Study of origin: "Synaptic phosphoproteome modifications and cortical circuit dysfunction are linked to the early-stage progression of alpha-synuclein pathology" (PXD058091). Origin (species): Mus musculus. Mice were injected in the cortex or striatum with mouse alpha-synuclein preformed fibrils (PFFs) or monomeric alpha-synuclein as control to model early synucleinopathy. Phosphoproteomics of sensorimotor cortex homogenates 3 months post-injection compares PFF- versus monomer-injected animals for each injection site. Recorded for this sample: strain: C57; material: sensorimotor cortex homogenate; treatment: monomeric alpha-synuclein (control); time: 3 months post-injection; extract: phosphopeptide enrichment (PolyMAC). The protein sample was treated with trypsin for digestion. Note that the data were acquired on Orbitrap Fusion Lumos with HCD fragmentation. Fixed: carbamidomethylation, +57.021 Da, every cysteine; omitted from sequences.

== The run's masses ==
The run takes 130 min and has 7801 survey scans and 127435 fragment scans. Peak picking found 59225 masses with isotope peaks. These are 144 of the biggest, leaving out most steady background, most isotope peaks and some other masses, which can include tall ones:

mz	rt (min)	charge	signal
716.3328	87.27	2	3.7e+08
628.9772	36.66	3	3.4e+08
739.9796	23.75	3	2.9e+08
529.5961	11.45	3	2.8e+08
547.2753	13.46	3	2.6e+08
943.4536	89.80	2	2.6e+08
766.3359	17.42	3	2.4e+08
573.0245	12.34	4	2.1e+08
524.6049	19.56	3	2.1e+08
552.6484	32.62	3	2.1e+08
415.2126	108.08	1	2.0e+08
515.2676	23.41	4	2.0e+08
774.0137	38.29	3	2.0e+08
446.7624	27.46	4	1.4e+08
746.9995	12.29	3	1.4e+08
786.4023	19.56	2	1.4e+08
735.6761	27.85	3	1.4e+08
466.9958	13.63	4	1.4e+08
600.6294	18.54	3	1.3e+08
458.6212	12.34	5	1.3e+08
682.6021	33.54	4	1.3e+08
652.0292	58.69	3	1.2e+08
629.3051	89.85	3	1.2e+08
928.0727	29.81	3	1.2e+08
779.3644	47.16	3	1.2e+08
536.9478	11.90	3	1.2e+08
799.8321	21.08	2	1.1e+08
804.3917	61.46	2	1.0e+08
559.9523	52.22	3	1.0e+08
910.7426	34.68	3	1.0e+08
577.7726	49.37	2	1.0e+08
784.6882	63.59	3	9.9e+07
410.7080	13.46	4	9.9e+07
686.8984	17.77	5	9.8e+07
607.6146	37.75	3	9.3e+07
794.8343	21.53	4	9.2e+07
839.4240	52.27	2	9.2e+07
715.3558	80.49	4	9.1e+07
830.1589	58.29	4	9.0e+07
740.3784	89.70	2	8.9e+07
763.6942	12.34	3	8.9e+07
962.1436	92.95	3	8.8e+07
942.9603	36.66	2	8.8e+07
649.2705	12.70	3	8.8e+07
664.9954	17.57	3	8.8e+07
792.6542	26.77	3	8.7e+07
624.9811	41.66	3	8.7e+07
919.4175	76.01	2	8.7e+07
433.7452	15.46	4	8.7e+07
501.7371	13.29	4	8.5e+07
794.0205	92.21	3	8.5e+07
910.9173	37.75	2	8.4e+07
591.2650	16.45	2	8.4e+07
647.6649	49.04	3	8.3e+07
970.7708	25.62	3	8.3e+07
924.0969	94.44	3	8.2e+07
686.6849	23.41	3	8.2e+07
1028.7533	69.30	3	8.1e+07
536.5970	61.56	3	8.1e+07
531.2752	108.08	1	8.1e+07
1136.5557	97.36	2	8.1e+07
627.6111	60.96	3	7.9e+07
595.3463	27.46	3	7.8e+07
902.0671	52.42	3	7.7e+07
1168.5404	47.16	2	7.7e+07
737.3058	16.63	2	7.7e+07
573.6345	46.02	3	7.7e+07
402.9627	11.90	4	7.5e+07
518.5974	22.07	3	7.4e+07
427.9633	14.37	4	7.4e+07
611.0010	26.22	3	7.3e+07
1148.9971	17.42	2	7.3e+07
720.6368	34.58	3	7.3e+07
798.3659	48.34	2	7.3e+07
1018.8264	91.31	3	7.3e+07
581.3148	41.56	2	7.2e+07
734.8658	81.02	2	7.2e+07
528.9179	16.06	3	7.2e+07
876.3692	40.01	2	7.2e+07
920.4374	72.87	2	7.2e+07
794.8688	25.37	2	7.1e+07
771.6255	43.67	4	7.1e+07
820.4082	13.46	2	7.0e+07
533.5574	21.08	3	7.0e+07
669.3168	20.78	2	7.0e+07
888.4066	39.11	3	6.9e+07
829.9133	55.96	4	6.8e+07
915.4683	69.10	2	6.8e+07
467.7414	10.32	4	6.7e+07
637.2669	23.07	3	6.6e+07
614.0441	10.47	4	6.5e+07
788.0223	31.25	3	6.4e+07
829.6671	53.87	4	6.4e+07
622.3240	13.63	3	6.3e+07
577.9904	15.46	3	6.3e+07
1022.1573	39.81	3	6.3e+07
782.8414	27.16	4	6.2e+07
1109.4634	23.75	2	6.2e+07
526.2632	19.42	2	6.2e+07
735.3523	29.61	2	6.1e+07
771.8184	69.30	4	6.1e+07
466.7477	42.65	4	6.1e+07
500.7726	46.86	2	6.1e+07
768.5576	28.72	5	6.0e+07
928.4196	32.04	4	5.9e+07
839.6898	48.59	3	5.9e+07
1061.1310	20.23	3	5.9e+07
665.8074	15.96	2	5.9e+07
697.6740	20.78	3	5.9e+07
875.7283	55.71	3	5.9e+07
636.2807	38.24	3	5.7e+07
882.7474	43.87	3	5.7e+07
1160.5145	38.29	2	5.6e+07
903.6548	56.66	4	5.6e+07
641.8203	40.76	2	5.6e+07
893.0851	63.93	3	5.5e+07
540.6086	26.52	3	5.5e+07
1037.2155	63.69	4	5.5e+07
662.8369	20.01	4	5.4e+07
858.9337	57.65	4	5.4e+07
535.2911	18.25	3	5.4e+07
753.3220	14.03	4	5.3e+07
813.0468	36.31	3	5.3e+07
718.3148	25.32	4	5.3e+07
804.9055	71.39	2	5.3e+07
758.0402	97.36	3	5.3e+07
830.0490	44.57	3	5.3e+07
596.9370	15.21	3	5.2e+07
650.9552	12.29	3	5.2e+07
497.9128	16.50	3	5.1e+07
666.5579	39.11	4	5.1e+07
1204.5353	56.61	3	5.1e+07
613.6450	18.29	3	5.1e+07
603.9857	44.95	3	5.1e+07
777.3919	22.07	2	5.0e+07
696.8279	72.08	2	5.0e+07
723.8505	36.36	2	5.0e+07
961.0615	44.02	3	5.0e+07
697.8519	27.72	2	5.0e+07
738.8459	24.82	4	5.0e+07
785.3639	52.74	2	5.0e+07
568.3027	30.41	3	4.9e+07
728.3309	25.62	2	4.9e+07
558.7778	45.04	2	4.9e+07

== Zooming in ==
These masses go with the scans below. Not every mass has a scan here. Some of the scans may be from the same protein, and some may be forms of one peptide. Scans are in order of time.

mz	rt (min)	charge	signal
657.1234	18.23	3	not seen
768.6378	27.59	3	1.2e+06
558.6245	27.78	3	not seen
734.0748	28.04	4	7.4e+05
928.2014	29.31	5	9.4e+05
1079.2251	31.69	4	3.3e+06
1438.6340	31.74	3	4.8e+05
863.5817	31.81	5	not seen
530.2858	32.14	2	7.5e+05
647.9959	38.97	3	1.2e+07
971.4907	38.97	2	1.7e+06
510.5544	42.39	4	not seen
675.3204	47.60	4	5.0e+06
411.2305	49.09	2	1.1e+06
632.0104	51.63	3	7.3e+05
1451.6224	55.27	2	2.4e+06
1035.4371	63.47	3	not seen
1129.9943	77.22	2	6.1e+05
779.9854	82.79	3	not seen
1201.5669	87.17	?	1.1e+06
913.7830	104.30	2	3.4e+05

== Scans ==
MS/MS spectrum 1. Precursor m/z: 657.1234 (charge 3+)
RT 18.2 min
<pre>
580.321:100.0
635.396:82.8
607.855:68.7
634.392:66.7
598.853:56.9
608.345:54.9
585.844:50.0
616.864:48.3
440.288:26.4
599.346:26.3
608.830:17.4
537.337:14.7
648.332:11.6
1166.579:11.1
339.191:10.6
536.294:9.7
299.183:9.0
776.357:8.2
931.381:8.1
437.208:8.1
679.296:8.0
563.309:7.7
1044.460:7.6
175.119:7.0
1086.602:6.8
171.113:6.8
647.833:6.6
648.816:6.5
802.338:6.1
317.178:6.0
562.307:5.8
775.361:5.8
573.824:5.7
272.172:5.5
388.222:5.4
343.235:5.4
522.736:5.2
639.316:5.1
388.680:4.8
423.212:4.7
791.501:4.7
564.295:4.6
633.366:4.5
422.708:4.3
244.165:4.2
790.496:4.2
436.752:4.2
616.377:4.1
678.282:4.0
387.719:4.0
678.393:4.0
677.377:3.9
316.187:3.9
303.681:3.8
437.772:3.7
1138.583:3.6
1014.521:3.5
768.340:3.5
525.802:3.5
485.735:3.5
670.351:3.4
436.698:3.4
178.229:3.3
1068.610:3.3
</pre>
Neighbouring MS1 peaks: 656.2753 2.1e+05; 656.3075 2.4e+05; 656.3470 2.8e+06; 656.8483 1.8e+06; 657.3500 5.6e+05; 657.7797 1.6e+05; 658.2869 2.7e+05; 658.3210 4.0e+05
Peak assignments: none made
Possible identities: unknown

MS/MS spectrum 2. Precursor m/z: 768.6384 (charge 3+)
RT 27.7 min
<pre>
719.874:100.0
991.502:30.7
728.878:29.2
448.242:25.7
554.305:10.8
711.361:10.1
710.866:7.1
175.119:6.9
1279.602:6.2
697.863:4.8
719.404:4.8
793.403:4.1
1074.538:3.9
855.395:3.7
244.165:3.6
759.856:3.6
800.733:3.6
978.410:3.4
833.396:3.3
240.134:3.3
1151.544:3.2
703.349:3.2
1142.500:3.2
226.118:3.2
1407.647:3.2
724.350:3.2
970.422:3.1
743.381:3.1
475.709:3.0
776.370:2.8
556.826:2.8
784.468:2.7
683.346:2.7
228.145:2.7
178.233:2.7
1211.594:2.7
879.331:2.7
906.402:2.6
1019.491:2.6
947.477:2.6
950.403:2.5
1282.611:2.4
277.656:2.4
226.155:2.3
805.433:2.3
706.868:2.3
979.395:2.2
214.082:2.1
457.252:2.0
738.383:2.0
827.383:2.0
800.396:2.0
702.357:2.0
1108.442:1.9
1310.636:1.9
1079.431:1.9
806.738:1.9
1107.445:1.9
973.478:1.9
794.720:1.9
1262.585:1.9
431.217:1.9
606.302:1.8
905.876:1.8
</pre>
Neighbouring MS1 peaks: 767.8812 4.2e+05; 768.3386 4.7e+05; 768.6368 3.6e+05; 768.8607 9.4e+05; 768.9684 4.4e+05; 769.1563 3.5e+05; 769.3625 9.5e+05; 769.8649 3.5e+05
Peak assignments: {"y(5)": 554.305, "y(1)": 175.119, "y(8)": 855.395, "y(9)": 970.422, "y(6)": 683.346, "y(5) 2+": 277.656, "y(4)": 457.252}
Possible identities: {"MREDY(+79.97)DSVEQDGDEPGPQR isolated at M+1": "90%"}
Source protein: RNA-binding protein 8A (Rbm8a, Q9CWZ3)

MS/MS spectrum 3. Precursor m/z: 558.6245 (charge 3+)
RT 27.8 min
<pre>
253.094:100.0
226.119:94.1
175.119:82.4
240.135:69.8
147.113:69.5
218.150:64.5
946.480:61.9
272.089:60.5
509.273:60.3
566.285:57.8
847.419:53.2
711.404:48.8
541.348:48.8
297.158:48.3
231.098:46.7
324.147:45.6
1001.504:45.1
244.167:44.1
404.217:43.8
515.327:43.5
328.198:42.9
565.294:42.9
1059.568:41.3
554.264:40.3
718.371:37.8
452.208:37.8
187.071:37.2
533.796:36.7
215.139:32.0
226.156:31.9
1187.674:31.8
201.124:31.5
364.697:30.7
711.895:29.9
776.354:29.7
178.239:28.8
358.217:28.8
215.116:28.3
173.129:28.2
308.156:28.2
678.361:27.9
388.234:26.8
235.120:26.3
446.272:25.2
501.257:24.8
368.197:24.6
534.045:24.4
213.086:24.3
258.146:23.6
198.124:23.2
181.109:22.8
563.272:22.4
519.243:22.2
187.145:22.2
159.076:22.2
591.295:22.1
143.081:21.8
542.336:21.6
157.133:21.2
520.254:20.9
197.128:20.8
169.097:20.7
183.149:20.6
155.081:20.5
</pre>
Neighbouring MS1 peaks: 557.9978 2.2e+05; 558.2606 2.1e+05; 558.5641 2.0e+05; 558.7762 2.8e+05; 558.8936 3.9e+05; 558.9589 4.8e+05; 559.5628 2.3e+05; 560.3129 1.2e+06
Peak assignments: {"b(2)": 253.094, "y(1)": 175.119, "y(9)": 946.480, "y(8)": 847.419, "y(13) 2+": 711.404, "y(10)": 1059.568, "y(7)": 718.371, "y(11)": 1187.674, "b(6) 2+": 364.697, "y(2)-NH3": 215.116, "b(5) 2+": 308.156, "y(4)": 388.234}
Possible identities: {"HDPHKLVEGCLVGGR": "99%"}
Source protein: NADH dehydrogenase [ubiquinone] flavoprotein 1, mitochondrial (Ndufv1, Q91YT0)

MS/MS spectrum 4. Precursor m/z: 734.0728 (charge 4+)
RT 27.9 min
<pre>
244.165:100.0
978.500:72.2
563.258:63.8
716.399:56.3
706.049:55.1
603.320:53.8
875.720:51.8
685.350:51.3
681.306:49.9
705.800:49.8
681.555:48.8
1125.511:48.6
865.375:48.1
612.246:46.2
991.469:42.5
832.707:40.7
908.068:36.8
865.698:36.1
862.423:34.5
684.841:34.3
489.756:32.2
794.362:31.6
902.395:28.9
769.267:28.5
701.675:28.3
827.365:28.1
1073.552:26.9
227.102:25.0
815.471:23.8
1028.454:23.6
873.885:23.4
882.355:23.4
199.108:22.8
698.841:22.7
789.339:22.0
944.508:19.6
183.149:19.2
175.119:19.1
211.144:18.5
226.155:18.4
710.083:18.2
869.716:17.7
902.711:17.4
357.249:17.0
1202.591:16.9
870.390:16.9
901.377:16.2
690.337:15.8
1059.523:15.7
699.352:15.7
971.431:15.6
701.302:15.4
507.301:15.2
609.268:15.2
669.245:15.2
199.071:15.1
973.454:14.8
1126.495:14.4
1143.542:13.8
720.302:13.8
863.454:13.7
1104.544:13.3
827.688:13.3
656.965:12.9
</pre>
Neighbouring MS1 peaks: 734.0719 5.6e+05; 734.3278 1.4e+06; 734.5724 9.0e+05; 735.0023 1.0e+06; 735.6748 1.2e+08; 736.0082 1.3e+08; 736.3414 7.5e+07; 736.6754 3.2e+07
Peak assignments: {"y(7)": 716.399, "y(6)": 603.320, "y(24) 3+": 865.375, "y(10)": 1073.552, "y(8)": 815.471, "y(13) 2+": 698.841, "y(9)": 944.508, "a(2)": 183.149, "b(2)": 211.144, "y(11)": 1202.591, "y(13)-NH3 2+": 690.337, "b(14)-H3PO4 2+": 720.302}
Possible identities: {"LPEN(+0.98)GGNRAEDSS(+79.97)EGHEEEVLGGRGEK": "50%", "LPENGGNRAEDS(+79.97)SEGHEEEVLGGRGEK isolated at M+1": "20%", "LPENGGNRAEDSS(+79.97)EGHEEEVLGGRGEK isolated at M+1": "10%", "LPENGGN(+0.98)RAEDSS(+79.97)EGHEEEVLGGRGEK": "10%"}
Source protein: Receptor-type tyrosine-protein phosphatase-like N (Ptprn, Q60673)

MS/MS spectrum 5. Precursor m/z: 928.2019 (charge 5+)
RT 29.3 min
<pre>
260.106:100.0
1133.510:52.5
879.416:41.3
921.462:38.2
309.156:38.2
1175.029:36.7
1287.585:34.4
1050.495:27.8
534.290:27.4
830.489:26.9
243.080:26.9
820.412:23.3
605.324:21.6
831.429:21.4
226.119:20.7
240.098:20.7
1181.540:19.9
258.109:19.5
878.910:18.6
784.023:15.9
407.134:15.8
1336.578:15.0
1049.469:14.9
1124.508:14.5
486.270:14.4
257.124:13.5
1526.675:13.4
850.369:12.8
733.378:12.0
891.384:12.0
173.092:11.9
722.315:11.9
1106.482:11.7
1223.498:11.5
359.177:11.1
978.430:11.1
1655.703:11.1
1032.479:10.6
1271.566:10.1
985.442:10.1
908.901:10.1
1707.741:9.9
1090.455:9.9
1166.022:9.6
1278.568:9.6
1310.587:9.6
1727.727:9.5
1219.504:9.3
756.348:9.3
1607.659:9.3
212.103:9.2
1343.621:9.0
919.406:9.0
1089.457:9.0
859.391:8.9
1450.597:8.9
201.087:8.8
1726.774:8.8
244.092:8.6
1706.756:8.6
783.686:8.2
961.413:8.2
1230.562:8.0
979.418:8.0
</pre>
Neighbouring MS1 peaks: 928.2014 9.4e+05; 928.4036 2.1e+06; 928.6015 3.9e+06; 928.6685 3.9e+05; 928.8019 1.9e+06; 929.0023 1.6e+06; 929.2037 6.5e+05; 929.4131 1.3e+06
Peak assignments: {"b(2)": 260.106, "y(21) 2+": 1133.510, "y(9)": 921.462, "y(22)-H3PO4 2+": 1175.029, "y(24)-H3PO4 2+": 1287.585, "y(10)": 1050.495, "y(5)": 534.290, "b(2)-NH3": 243.080, "y(8)": 820.412, "y(6)": 605.324, "internal QP": 226.119, "internal QE-H2O": 240.098, "y(11)": 1181.540, "internal QE": 258.109, "internal PQT(+79.97)": 407.134, "y(24) 2+": 1336.578, "y(19) 2+": 1049.469, "y(21)-H2O 2+": 1124.508, "internal QQ": 257.124, "y(14)": 1526.675, "y(7)": 733.378, "y(24) 3+": 891.384, "internal AE-CO": 173.092, "internal PHTEEQ": 722.315, "b(3)": 359.177, "y(15)": 1655.703, "y(10)-H2O": 1032.479, "y(12)": 1310.587, "y(17)-NH3 2+": 919.406, "internal AE": 201.087, "y(16)": 1726.774, "internal DQ": 244.092}
Possible identities: {"MQVDQEEPHTEEQQQQPQT(+79.97)PAENKAESEEMETSQAGSKDK": "90%"}
Source protein: Heat shock 70 kDa protein 4 (Hspa4, Q61316)

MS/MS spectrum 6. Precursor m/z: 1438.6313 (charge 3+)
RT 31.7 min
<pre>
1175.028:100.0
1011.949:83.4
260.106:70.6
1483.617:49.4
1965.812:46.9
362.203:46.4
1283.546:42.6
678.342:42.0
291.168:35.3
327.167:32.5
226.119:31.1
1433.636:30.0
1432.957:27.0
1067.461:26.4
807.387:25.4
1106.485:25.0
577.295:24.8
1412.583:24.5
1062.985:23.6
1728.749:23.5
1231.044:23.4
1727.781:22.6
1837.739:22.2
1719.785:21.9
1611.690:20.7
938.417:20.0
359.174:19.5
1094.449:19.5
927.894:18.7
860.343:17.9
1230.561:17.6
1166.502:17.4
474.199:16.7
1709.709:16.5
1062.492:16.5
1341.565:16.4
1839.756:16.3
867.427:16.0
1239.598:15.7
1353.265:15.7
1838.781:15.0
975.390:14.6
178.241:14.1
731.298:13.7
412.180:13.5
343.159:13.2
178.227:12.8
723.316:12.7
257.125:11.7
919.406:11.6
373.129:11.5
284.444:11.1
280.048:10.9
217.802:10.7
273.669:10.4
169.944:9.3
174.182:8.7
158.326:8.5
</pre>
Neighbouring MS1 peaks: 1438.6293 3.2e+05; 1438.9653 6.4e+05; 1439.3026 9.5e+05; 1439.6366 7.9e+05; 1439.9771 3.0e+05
Compared with scan 5, the neutral mass is about 323.10 Da lighter. Recurring here: scan 5's b(2) and b(3). Shifted by that mass, divided by the ion's charge: scan 5's y(24) 2+ to 1175.028 (y(22) 2+ here).
Peak assignments: {"y(22) 2+": 1175.028, "y(19) 2+": 1011.949, "b(2)": 260.106, "y(14)": 1483.617, "b(16)": 1965.812, "y(4)": 362.203, "y(12)": 1283.546, "y(7)": 678.342, "y(3)": 291.168, "internal PQT": 327.167, "internal QP": 226.119, "precursor-NH3 3+": 1432.957, "y(10)": 1067.461, "y(8)": 807.387, "y(6)": 577.295, "y(13)": 1412.583, "y(20) 2+ iso1": 1062.985, "y(31) 2+": 1727.781, "b(15)": 1837.739, "y(15)": 1611.690, "y(9)": 938.417, "b(3)": 359.174, "b(9)": 1094.449, "y(17) 2+": 927.894, "b(7)": 860.343, "b(21) 2+": 1230.561, "y(22)-NH3 2+": 1166.502, "b(4)": 474.199, "b(14)": 1709.709, "y(20) 2+": 1062.492, "b(6)": 731.298, "internal PAEN": 412.180, "internal QVD": 343.159, "internal QQ": 257.125, "y(17)-NH3 2+": 919.406}
Possible identities: {"MQVDQEEPHTEEQQQQPQTPAENKAESEEMETSQAGSK": "99%"}
Source protein: Heat shock 70 kDa protein 4 (Hspa4, Q61316)

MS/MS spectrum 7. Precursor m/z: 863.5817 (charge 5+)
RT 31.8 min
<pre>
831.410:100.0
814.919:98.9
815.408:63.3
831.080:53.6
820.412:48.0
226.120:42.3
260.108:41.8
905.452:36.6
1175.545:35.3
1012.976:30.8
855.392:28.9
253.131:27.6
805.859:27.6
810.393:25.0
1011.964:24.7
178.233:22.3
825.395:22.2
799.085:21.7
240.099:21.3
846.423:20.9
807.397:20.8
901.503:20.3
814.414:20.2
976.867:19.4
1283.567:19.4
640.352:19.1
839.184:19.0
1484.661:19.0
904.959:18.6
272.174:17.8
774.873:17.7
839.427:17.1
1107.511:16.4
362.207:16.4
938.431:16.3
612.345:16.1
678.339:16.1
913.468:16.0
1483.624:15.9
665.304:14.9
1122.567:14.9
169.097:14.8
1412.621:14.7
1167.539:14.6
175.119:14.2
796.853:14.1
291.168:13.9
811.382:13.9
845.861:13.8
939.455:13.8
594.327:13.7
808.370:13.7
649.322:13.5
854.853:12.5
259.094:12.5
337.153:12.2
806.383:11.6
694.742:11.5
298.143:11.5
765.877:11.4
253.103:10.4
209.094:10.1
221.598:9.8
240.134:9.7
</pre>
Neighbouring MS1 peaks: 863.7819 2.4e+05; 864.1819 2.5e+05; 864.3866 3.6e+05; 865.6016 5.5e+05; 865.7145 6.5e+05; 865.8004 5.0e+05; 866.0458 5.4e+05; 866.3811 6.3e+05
Same neutral mass as scan 6, at another charge and at about the same time. Recurring here: that scan's y(3), y(4), y(7), y(8), y(9), y(12), y(14) and y(19) 2+.
Peak assignments: {"b(2)": 260.108, "y(19) 2+": 1011.964, "y(8)": 807.397, "y(12)": 1283.567, "y(4)": 362.207, "y(9)": 938.431, "y(7)": 678.339, "y(14)": 1483.624, "y(13)": 1412.621, "y(3)": 291.168, "y(16)-NH3 2+": 854.853, "y(15) 2+": 806.383}
Possible identities: {"MQVDQEEPHTEEQQQQPQTPAENKAESEEMETSQAGSK": "60%", "none of these": "40%"}
Source protein: Heat shock 70 kDa protein 4 (Hspa4, Q61316), if the peptide is right

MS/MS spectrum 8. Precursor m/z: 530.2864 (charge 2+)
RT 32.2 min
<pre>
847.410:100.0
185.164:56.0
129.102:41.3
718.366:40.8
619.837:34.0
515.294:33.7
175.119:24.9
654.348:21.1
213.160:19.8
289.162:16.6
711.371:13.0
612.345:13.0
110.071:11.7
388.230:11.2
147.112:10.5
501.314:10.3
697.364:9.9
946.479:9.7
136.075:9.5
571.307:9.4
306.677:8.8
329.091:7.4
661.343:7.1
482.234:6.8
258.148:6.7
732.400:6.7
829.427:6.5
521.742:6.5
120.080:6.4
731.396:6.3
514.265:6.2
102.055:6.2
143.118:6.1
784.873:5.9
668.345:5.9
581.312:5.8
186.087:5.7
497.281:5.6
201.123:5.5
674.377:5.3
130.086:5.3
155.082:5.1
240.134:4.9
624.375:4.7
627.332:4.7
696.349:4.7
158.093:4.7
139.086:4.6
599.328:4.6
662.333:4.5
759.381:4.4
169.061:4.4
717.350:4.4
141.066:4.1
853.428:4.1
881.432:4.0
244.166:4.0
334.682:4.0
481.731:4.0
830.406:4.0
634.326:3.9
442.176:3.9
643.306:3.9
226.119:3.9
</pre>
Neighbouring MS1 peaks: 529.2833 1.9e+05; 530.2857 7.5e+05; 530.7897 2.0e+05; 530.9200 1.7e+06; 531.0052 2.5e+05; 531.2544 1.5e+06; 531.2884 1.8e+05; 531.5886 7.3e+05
Compared with scan 3, this peptide measures about 614.29 Da lighter. Recurring here: scan 3's y(1), y(4), y(7), y(8) and y(9).
Peak assignments: {"y(8)": 847.410, "a(2)": 185.164, "y(7)": 718.366, "y(1)": 175.119, "b(2)": 213.160, "y(3)": 289.162, "y(4)": 388.230, "y(5)": 501.314, "y(9)": 946.479, "y(6)": 661.343, "Imm-E": 102.055, "y(1)-NH3": 158.093}
Possible identities: {"LVEGCLVGGR": "99%"}
Source protein: NADH dehydrogenase [ubiquinone] flavoprotein 1, mitochondrial (Ndufv1, Q91YT0)

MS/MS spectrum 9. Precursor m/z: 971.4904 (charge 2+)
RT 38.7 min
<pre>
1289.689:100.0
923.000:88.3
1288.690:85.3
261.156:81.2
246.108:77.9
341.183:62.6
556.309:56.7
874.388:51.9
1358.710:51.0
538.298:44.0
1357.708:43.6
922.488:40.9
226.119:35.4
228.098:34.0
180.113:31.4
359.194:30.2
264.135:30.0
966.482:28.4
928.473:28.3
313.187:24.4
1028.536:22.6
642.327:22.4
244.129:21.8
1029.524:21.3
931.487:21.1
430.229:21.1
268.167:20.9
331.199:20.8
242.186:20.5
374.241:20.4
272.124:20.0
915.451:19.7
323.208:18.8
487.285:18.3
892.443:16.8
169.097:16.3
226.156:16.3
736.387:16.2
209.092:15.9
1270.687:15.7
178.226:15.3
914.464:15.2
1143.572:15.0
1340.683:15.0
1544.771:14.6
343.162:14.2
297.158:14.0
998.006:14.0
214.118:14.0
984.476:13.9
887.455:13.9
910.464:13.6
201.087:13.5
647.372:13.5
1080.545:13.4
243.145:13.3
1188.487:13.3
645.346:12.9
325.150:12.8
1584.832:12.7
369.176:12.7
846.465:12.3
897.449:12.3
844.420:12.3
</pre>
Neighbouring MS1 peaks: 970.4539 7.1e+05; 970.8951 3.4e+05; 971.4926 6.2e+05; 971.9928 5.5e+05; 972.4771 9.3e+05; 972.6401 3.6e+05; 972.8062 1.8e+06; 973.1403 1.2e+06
Peak assignments: {"y(12) iso1": 1289.689, "y(12)": 1288.690, "y(2)": 261.156, "b(3)": 246.108, "b(4)-H2O": 341.183, "b(6)-H3PO4": 556.309, "y(13)-H3PO4 iso1": 1358.710, "y(13)-H3PO4": 1357.708, "precursor-H3PO4 2+": 922.488, "b(3)-H2O": 228.098, "b(4)": 359.194, "y(9)": 966.482, "internal PPKGFD": 642.327, "y(2)-NH3": 244.129, "a(4)": 331.199, "y(3)": 374.241, "internal PPK": 323.208, "b(5)": 487.285, "y(8)-NH3": 892.443, "y(12)-H2O": 1270.687, "y(6)": 647.372, "y(2)-H2O": 243.145}
Possible identities: {"SGTLKS(+79.97)PPKGFDTTAINK": "90%"}
Source protein: Rho guanine nucleotide exchange factor 7 (Arhgef7, Q9ES28)

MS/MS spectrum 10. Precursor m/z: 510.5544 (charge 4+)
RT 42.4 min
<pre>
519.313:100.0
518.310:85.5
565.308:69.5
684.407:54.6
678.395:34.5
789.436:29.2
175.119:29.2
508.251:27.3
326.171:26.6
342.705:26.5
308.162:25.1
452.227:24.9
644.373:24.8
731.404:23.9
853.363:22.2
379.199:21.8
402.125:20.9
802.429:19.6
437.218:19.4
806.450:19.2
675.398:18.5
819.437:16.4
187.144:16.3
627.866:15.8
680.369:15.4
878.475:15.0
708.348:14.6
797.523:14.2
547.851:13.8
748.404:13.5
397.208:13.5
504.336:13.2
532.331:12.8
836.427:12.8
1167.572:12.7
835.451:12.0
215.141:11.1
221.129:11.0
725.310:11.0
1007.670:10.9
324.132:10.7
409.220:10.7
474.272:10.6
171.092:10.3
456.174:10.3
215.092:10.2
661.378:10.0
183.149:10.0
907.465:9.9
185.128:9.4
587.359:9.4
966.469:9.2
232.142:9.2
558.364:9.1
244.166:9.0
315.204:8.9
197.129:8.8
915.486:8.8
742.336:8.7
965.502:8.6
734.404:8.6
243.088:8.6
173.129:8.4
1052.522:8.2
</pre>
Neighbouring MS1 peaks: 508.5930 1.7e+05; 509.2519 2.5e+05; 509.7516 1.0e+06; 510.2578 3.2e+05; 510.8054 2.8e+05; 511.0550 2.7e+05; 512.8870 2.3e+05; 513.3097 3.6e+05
Peak assignments: {"b(10) 2+": 565.308, "y(12) 2+": 684.407, "b(12) 2+": 678.395, "y(12)-H2O 2+": 675.398, "y(11) 2+": 627.866, "y(7)": 797.523, "y(10) 2+": 547.851, "y(9) 2+": 504.336, "y(9)": 1007.670, "y(2)": 244.166}
Possible identities: {"IKELTSICSPIISKPKPK": "90%"}
Source protein: Heat shock 70 kDa protein 4 (Hspa4, Q61316)

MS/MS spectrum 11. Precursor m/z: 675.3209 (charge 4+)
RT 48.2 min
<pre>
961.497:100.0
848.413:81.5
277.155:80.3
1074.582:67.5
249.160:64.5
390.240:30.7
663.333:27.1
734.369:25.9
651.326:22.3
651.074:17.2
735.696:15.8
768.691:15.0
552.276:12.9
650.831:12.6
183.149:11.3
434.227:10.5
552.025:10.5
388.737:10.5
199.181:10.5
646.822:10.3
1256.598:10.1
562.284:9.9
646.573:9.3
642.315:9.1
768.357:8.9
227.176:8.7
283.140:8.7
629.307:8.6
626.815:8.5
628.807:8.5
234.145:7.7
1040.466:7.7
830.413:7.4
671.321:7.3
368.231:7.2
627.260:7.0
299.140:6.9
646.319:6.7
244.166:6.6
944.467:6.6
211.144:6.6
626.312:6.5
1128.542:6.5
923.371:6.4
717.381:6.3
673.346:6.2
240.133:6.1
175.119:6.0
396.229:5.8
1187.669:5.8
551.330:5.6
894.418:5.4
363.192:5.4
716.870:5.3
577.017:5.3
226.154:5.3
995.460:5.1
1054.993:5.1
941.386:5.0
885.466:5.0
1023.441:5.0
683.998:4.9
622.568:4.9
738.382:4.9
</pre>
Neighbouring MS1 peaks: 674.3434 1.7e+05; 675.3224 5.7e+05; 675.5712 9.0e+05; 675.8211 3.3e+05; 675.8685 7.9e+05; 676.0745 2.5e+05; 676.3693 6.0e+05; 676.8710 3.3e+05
Peak assignments: {"b(9)": 734.369, "y(23) 3+ iso1": 768.691, "precursor-H3PO4 4+": 650.831, "y(8)-H2O 2+": 434.227, "y(13)": 1256.598, "y(23) 3+": 768.357, "b(4)": 283.140, "y(13) 2+ iso1": 629.307, "y(13) 2+": 628.807, "a(5)": 368.231, "y(2)": 244.166, "y(11)": 1128.542, "b(5)": 396.229, "y(2)-H2O": 226.154, "y(21) 2+": 1054.993, "y(8)": 885.466, "y(7)": 738.382}
Possible identities: {"GGAPLPPSGS(+79.97)KDQAVGAGGEFGGHDKPK": "45%", "GGAPLPPS(+79.97)GSKDQAVGAGGEFGGHDKPK": "45%"}
The fragments leave the site open.
Source protein: Vesicular inhibitory amino acid transporter (Slc32a1, O35633)
Probable co-eluting peptide: YLILNATQAESK/2 at m/z 675.87, with y(2) 234.145, b(2) 277.155, b(3) 390.240, y(5) 562.284, y(6) 663.333, y(8) 848.413, y(9) 961.497, y(10) 1074.582, y(11) 1187.669

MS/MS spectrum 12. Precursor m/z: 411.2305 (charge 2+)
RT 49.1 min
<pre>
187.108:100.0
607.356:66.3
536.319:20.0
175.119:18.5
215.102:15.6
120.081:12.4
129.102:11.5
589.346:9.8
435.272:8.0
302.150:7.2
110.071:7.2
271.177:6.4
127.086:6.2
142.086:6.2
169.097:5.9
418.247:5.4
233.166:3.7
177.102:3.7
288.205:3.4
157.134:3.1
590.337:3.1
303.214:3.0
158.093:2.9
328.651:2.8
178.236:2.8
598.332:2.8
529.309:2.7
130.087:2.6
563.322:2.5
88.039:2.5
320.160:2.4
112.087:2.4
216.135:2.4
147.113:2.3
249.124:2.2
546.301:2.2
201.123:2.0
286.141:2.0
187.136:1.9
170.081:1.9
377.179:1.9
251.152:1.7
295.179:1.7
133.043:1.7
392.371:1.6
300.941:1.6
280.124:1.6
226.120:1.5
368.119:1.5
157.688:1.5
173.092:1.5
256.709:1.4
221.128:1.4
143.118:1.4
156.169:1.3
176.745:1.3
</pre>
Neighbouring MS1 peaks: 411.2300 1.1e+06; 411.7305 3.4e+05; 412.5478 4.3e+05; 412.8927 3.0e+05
Peak assignments: {"a(2)": 187.108, "y(5)": 607.356, "y(4)": 536.319, "y(1)": 175.119, "b(2)": 215.102, "Imm-F": 120.081, "y(5)-H2O": 589.346, "y(3)": 435.272, "internal ATF-H2O": 302.150, "y(2)-NH3": 271.177, "y(3)-NH3": 418.247, "y(2)": 288.205, "y(1)-NH3": 158.093, "a(1)": 88.039, "internal ATF": 320.160, "Imm-R-NH3": 112.087, "internal TF": 249.124, "b(3)": 286.141, "y(5)-H2O 2+": 295.179, "internal AT": 173.092, "internal TF-CO": 221.128}
Possible identities: {"DVATFLR": "98%"}
Source protein: Cytochrome c1, heme protein, mitochondrial (Cyc1, Q9D0M3) (or a close relative)

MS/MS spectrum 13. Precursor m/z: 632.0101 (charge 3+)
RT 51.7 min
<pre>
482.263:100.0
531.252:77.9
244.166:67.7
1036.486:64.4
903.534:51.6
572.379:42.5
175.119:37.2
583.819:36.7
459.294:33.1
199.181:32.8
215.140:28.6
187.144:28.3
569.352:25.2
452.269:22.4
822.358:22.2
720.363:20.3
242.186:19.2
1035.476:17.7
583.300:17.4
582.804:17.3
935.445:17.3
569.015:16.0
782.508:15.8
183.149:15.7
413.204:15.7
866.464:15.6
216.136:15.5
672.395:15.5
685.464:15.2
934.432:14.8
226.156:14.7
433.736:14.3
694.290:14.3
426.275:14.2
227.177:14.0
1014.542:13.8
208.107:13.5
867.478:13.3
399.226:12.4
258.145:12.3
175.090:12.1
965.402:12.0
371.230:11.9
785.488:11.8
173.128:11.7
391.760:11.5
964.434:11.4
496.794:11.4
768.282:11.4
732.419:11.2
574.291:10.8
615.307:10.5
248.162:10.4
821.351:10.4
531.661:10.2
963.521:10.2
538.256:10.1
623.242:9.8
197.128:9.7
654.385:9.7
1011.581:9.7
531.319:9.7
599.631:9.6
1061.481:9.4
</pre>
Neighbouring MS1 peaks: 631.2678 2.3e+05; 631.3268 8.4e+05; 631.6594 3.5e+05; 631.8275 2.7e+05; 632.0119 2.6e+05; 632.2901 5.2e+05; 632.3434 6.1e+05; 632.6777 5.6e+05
Peak assignments: {"y(2)": 244.166, "y(5)": 572.379, "y(4)": 459.294, "b(2)": 242.186, "y(7)": 782.508, "b(6)": 672.395, "y(6)": 685.464, "y(2)-H2O": 226.156, "y(8)-H3PO4 2+": 426.275, "b(9)-H3PO4": 1014.542, "b(3)": 371.230, "b(7)": 785.488, "y(7) 2+": 391.760, "b(6)-H2O": 654.385, "y(9)-H3PO4": 1011.581}
Possible identities: {"IKELTSICS(+79.97)PIISKPK": "99%"}
Source protein: Heat shock 70 kDa protein 4 (Hspa4, Q61316)

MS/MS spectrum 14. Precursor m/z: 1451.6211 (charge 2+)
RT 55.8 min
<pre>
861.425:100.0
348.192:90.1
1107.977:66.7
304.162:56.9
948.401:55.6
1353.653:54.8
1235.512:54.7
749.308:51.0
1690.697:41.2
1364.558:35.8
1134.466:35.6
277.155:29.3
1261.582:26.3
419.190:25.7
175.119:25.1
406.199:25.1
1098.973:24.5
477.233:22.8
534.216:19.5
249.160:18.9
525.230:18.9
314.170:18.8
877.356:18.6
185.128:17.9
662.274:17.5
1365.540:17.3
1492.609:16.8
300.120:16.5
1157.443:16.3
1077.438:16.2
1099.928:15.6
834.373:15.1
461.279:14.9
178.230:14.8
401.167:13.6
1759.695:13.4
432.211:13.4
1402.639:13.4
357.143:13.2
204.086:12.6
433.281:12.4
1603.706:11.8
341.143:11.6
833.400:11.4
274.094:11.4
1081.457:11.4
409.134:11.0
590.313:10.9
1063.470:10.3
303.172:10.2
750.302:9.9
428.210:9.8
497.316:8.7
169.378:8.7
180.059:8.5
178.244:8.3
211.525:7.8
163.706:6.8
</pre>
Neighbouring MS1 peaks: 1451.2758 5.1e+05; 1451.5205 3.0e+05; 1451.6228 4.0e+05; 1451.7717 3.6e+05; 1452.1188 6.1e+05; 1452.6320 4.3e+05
Peak assignments: {"b(3)": 348.192, "y(21)-H3PO4 2+": 1107.977, "y(2)": 304.162, "y(8)": 948.401, "y(11)": 1235.512, "y(6)": 749.308, "y(12)": 1364.558, "y(10)": 1134.466, "internal LY": 277.155, "y(3)": 419.190, "y(1)": 175.119, "internal YLE": 406.199, "y(4)": 534.216, "internal LY-CO": 249.160, "y(7)": 877.356, "b(2)": 185.128, "y(5)": 662.274, "y(13)": 1492.609, "internal PSD": 300.120, "y(9)": 1077.438, "y(20)-NH3 2+": 1099.928, "b(4)": 461.279, "precursor-H3PO4 2+": 1402.639, "internal PSDG": 357.143, "a(4)": 433.281, "b(5)": 590.313}
Possible identities: {"ALYLEPSDGVS(+79.97)PTQETGEAQSQDDER": "80%", "ALYLEPS(+79.97)DGVSPTQETGEAQSQDDER": "15%"}
The fragments leave the site open.
Source protein: Myotubularin-related protein 5 (Sbf1, Q6ZPE2)

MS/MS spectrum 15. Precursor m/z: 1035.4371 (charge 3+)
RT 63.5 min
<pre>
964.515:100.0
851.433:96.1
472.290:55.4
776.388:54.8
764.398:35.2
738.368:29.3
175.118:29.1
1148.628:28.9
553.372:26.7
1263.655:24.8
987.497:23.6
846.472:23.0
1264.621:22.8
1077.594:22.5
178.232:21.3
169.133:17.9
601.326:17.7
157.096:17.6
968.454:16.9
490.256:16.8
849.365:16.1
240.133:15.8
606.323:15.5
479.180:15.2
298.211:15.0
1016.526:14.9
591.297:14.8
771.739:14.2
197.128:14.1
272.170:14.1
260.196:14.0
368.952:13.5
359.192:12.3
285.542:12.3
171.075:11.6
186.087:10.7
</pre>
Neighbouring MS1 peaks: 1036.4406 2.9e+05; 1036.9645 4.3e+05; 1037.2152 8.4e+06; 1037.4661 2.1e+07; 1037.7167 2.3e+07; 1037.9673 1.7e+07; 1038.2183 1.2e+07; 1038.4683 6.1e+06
Peak assignments: none made
Possible identities: unknown

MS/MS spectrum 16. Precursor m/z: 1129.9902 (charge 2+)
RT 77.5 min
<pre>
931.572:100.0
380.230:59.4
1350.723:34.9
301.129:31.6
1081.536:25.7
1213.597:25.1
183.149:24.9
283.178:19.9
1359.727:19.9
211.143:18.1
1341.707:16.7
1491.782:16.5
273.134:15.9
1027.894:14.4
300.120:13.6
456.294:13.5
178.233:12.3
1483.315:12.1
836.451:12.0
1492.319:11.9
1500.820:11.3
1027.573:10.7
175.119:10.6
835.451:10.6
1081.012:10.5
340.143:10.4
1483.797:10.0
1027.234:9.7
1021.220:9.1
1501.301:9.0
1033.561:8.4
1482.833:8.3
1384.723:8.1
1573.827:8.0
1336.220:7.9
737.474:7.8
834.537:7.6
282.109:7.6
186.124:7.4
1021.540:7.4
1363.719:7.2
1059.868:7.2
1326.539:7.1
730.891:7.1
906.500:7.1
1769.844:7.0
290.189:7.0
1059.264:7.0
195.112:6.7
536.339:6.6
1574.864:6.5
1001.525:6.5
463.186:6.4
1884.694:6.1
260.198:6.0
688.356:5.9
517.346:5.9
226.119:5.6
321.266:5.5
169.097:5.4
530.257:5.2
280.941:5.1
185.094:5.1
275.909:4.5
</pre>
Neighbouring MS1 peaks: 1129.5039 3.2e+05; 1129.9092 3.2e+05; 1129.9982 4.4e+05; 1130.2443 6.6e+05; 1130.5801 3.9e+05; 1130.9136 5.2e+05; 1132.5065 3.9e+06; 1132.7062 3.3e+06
Peak assignments: {"b(2)": 301.129, "a(2)": 273.134, "y(7) iso1": 836.451, "y(7)": 835.451, "y(9)": 1021.540, "y(8)": 906.500, "y(4)": 536.339, "y(2)": 260.198}
Possible identities: {"HYTVGSY(+79.97)DSFDAPSDYIIK isolated at M+1": "25%", "HYT(+79.97)VGSYDSFDAPSDYIIK isolated at M+1": "25%", "HYTVGS(+79.97)YDSFDAPSDYIIK isolated at M+1": "15%", "HYTVGSYDS(+79.97)FDAPSDYIIK isolated at M+1": "10%", "none of these": "25%"}
The fragments leave the site open.
Source protein: a variant or close relative of SH3 and multiple ankyrin repeat domains protein 1 (Shank1, D3YZU1), if the peptide is right

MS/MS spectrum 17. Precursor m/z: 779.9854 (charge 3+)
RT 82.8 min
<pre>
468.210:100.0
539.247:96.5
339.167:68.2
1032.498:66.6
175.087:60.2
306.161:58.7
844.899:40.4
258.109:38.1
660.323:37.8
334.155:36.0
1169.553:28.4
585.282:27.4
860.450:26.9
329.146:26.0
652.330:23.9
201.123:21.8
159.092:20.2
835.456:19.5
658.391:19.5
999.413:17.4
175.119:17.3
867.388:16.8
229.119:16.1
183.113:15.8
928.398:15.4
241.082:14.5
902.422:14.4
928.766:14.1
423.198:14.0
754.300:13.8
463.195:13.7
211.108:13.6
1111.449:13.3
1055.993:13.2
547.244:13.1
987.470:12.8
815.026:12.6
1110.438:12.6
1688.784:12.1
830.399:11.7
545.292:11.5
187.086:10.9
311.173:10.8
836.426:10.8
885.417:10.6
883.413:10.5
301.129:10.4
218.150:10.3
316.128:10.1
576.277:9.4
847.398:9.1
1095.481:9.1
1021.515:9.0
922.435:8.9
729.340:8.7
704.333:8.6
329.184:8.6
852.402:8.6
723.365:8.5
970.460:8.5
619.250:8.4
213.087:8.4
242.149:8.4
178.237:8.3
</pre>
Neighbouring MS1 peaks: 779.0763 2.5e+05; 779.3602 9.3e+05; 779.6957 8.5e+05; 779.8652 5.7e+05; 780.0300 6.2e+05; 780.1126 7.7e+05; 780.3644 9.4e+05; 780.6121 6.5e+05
Peak assignments: {"y(7)": 835.456, "b(2)": 301.129, "y(10)-NH3 2+": 576.277, "y(9)": 1021.515}
Possible identities: {"HYT(+79.97)VGSY(+79.97)DSFDAPSDYIIK": "10%", "HYT(+79.97)VGS(+79.97)YDSFDAPSDYIIK": "10%", "HYTVGS(+79.97)YDS(+79.97)FDAPSDYIIK": "10%", "HYT(+79.97)VGSYDS(+79.97)FDAPSDYIIK": "10%", "none of these": "60%"}
The fragments leave the site open.
Source protein: a variant or close relative of SH3 and multiple ankyrin repeat domains protein 1 (Shank1, D3YZU1), if the peptide is right
Probable co-eluting peptide: FWEVISDEHGIDPTGTYHGDSDLQLER/4 at m/z 779.86, with y(1) 175.119, b(2) 334.155, b(3) 463.195, y(5) 658.391, y(7) 860.450, y(9) 1032.498, y(10) 1169.553, y(15) 1688.784

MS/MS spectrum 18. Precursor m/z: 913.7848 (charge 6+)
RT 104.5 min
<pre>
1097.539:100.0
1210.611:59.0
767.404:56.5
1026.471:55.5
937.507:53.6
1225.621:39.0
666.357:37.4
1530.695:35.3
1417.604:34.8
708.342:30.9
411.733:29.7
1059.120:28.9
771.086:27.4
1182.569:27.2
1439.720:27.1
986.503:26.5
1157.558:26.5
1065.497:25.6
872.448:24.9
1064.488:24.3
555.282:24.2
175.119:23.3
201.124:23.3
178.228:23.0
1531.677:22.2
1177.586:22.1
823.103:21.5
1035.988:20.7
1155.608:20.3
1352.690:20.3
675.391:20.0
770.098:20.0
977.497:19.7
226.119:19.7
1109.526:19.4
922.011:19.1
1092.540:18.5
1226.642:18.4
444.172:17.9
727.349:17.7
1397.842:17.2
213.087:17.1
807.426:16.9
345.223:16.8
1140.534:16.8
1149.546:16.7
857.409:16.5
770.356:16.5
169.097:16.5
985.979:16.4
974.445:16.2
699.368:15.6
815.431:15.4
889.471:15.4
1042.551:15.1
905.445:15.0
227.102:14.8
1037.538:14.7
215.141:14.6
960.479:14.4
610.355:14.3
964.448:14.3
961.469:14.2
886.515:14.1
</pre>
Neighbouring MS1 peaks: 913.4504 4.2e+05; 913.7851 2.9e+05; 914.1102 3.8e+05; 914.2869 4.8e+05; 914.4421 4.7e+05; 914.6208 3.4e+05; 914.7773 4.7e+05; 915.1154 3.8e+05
Peak assignments: none made
Possible identities: no peptide assigned

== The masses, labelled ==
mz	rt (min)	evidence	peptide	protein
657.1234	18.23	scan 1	no label	-
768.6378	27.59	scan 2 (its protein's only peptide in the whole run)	MREDY(+79.97)DSVEQDGDEPGPQR isolated at M+1	Rbm8a (rests on one peptide)
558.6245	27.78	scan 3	HDPHKLVEGCLVGGR	Ndufv1
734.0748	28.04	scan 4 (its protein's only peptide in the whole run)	LPEN(+0.98)GGNRAEDSS(+79.97)EGHEEEVLGGRGEK (modification uncertain)	Ptprn (rests on one peptide)
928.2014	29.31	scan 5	MQVDQEEPHTEEQQQQPQT(+79.97)PAENKAESEEMETSQAGSKDK	Hspa4
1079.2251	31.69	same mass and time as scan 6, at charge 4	MQVDQEEPHTEEQQQQPQTPAENKAESEEMETSQAGSK	Hspa4
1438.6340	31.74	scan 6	MQVDQEEPHTEEQQQQPQTPAENKAESEEMETSQAGSK	Hspa4
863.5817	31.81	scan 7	MQVDQEEPHTEEQQQQPQTPAENKAESEEMETSQAGSK (uncertain)	Hspa4, if the peptide is right
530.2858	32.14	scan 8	LVEGCLVGGR	Ndufv1
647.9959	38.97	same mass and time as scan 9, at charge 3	SGTLKS(+79.97)PPKGFDTTAINK	Arhgef7
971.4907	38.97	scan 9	SGTLKS(+79.97)PPKGFDTTAINK	Arhgef7
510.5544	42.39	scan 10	IKELTSICSPIISKPKPK	Hspa4
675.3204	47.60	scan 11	GGAPLPPSGS(+79.97)KDQAVGAGGEFGGHDKPK (site uncertain)	Slc32a1
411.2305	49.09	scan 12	DVATFLR	Cyc1 (or a close relative)
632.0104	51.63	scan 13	IKELTSICS(+79.97)PIISKPK	Hspa4
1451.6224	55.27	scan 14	ALYLEPSDGVS(+79.97)PTQETGEAQSQDDER (site uncertain)	Sbf1
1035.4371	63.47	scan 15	no label	-
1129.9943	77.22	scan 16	HYTVGSY(+79.97)DSFDAPSDYIIK isolated at M+1 (only a guess)	a variant or close relative of Shank1, if the peptide is right
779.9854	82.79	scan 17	HYT(+79.97)VGSY(+79.97)DSFDAPSDYIIK (only a guess)	a variant or close relative of Shank1, if the peptide is right
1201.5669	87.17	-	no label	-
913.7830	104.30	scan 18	no label	-

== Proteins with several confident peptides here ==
- Scans 3 and 8: 2 peptides of NADH dehydrogenase [ubiquinone] flavoprotein 1, mitochondrial (Ndufv1, Q91YT0). These scans cover residues 133-147 of its 464 residues.
- Scans 5, 6, 10 and 13: 4 peptides of Heat shock 70 kDa protein 4 (Hspa4, Q61316). These scans cover residues 522-561 and 773-790 of its 841 residues. Scan 7 may belong here too.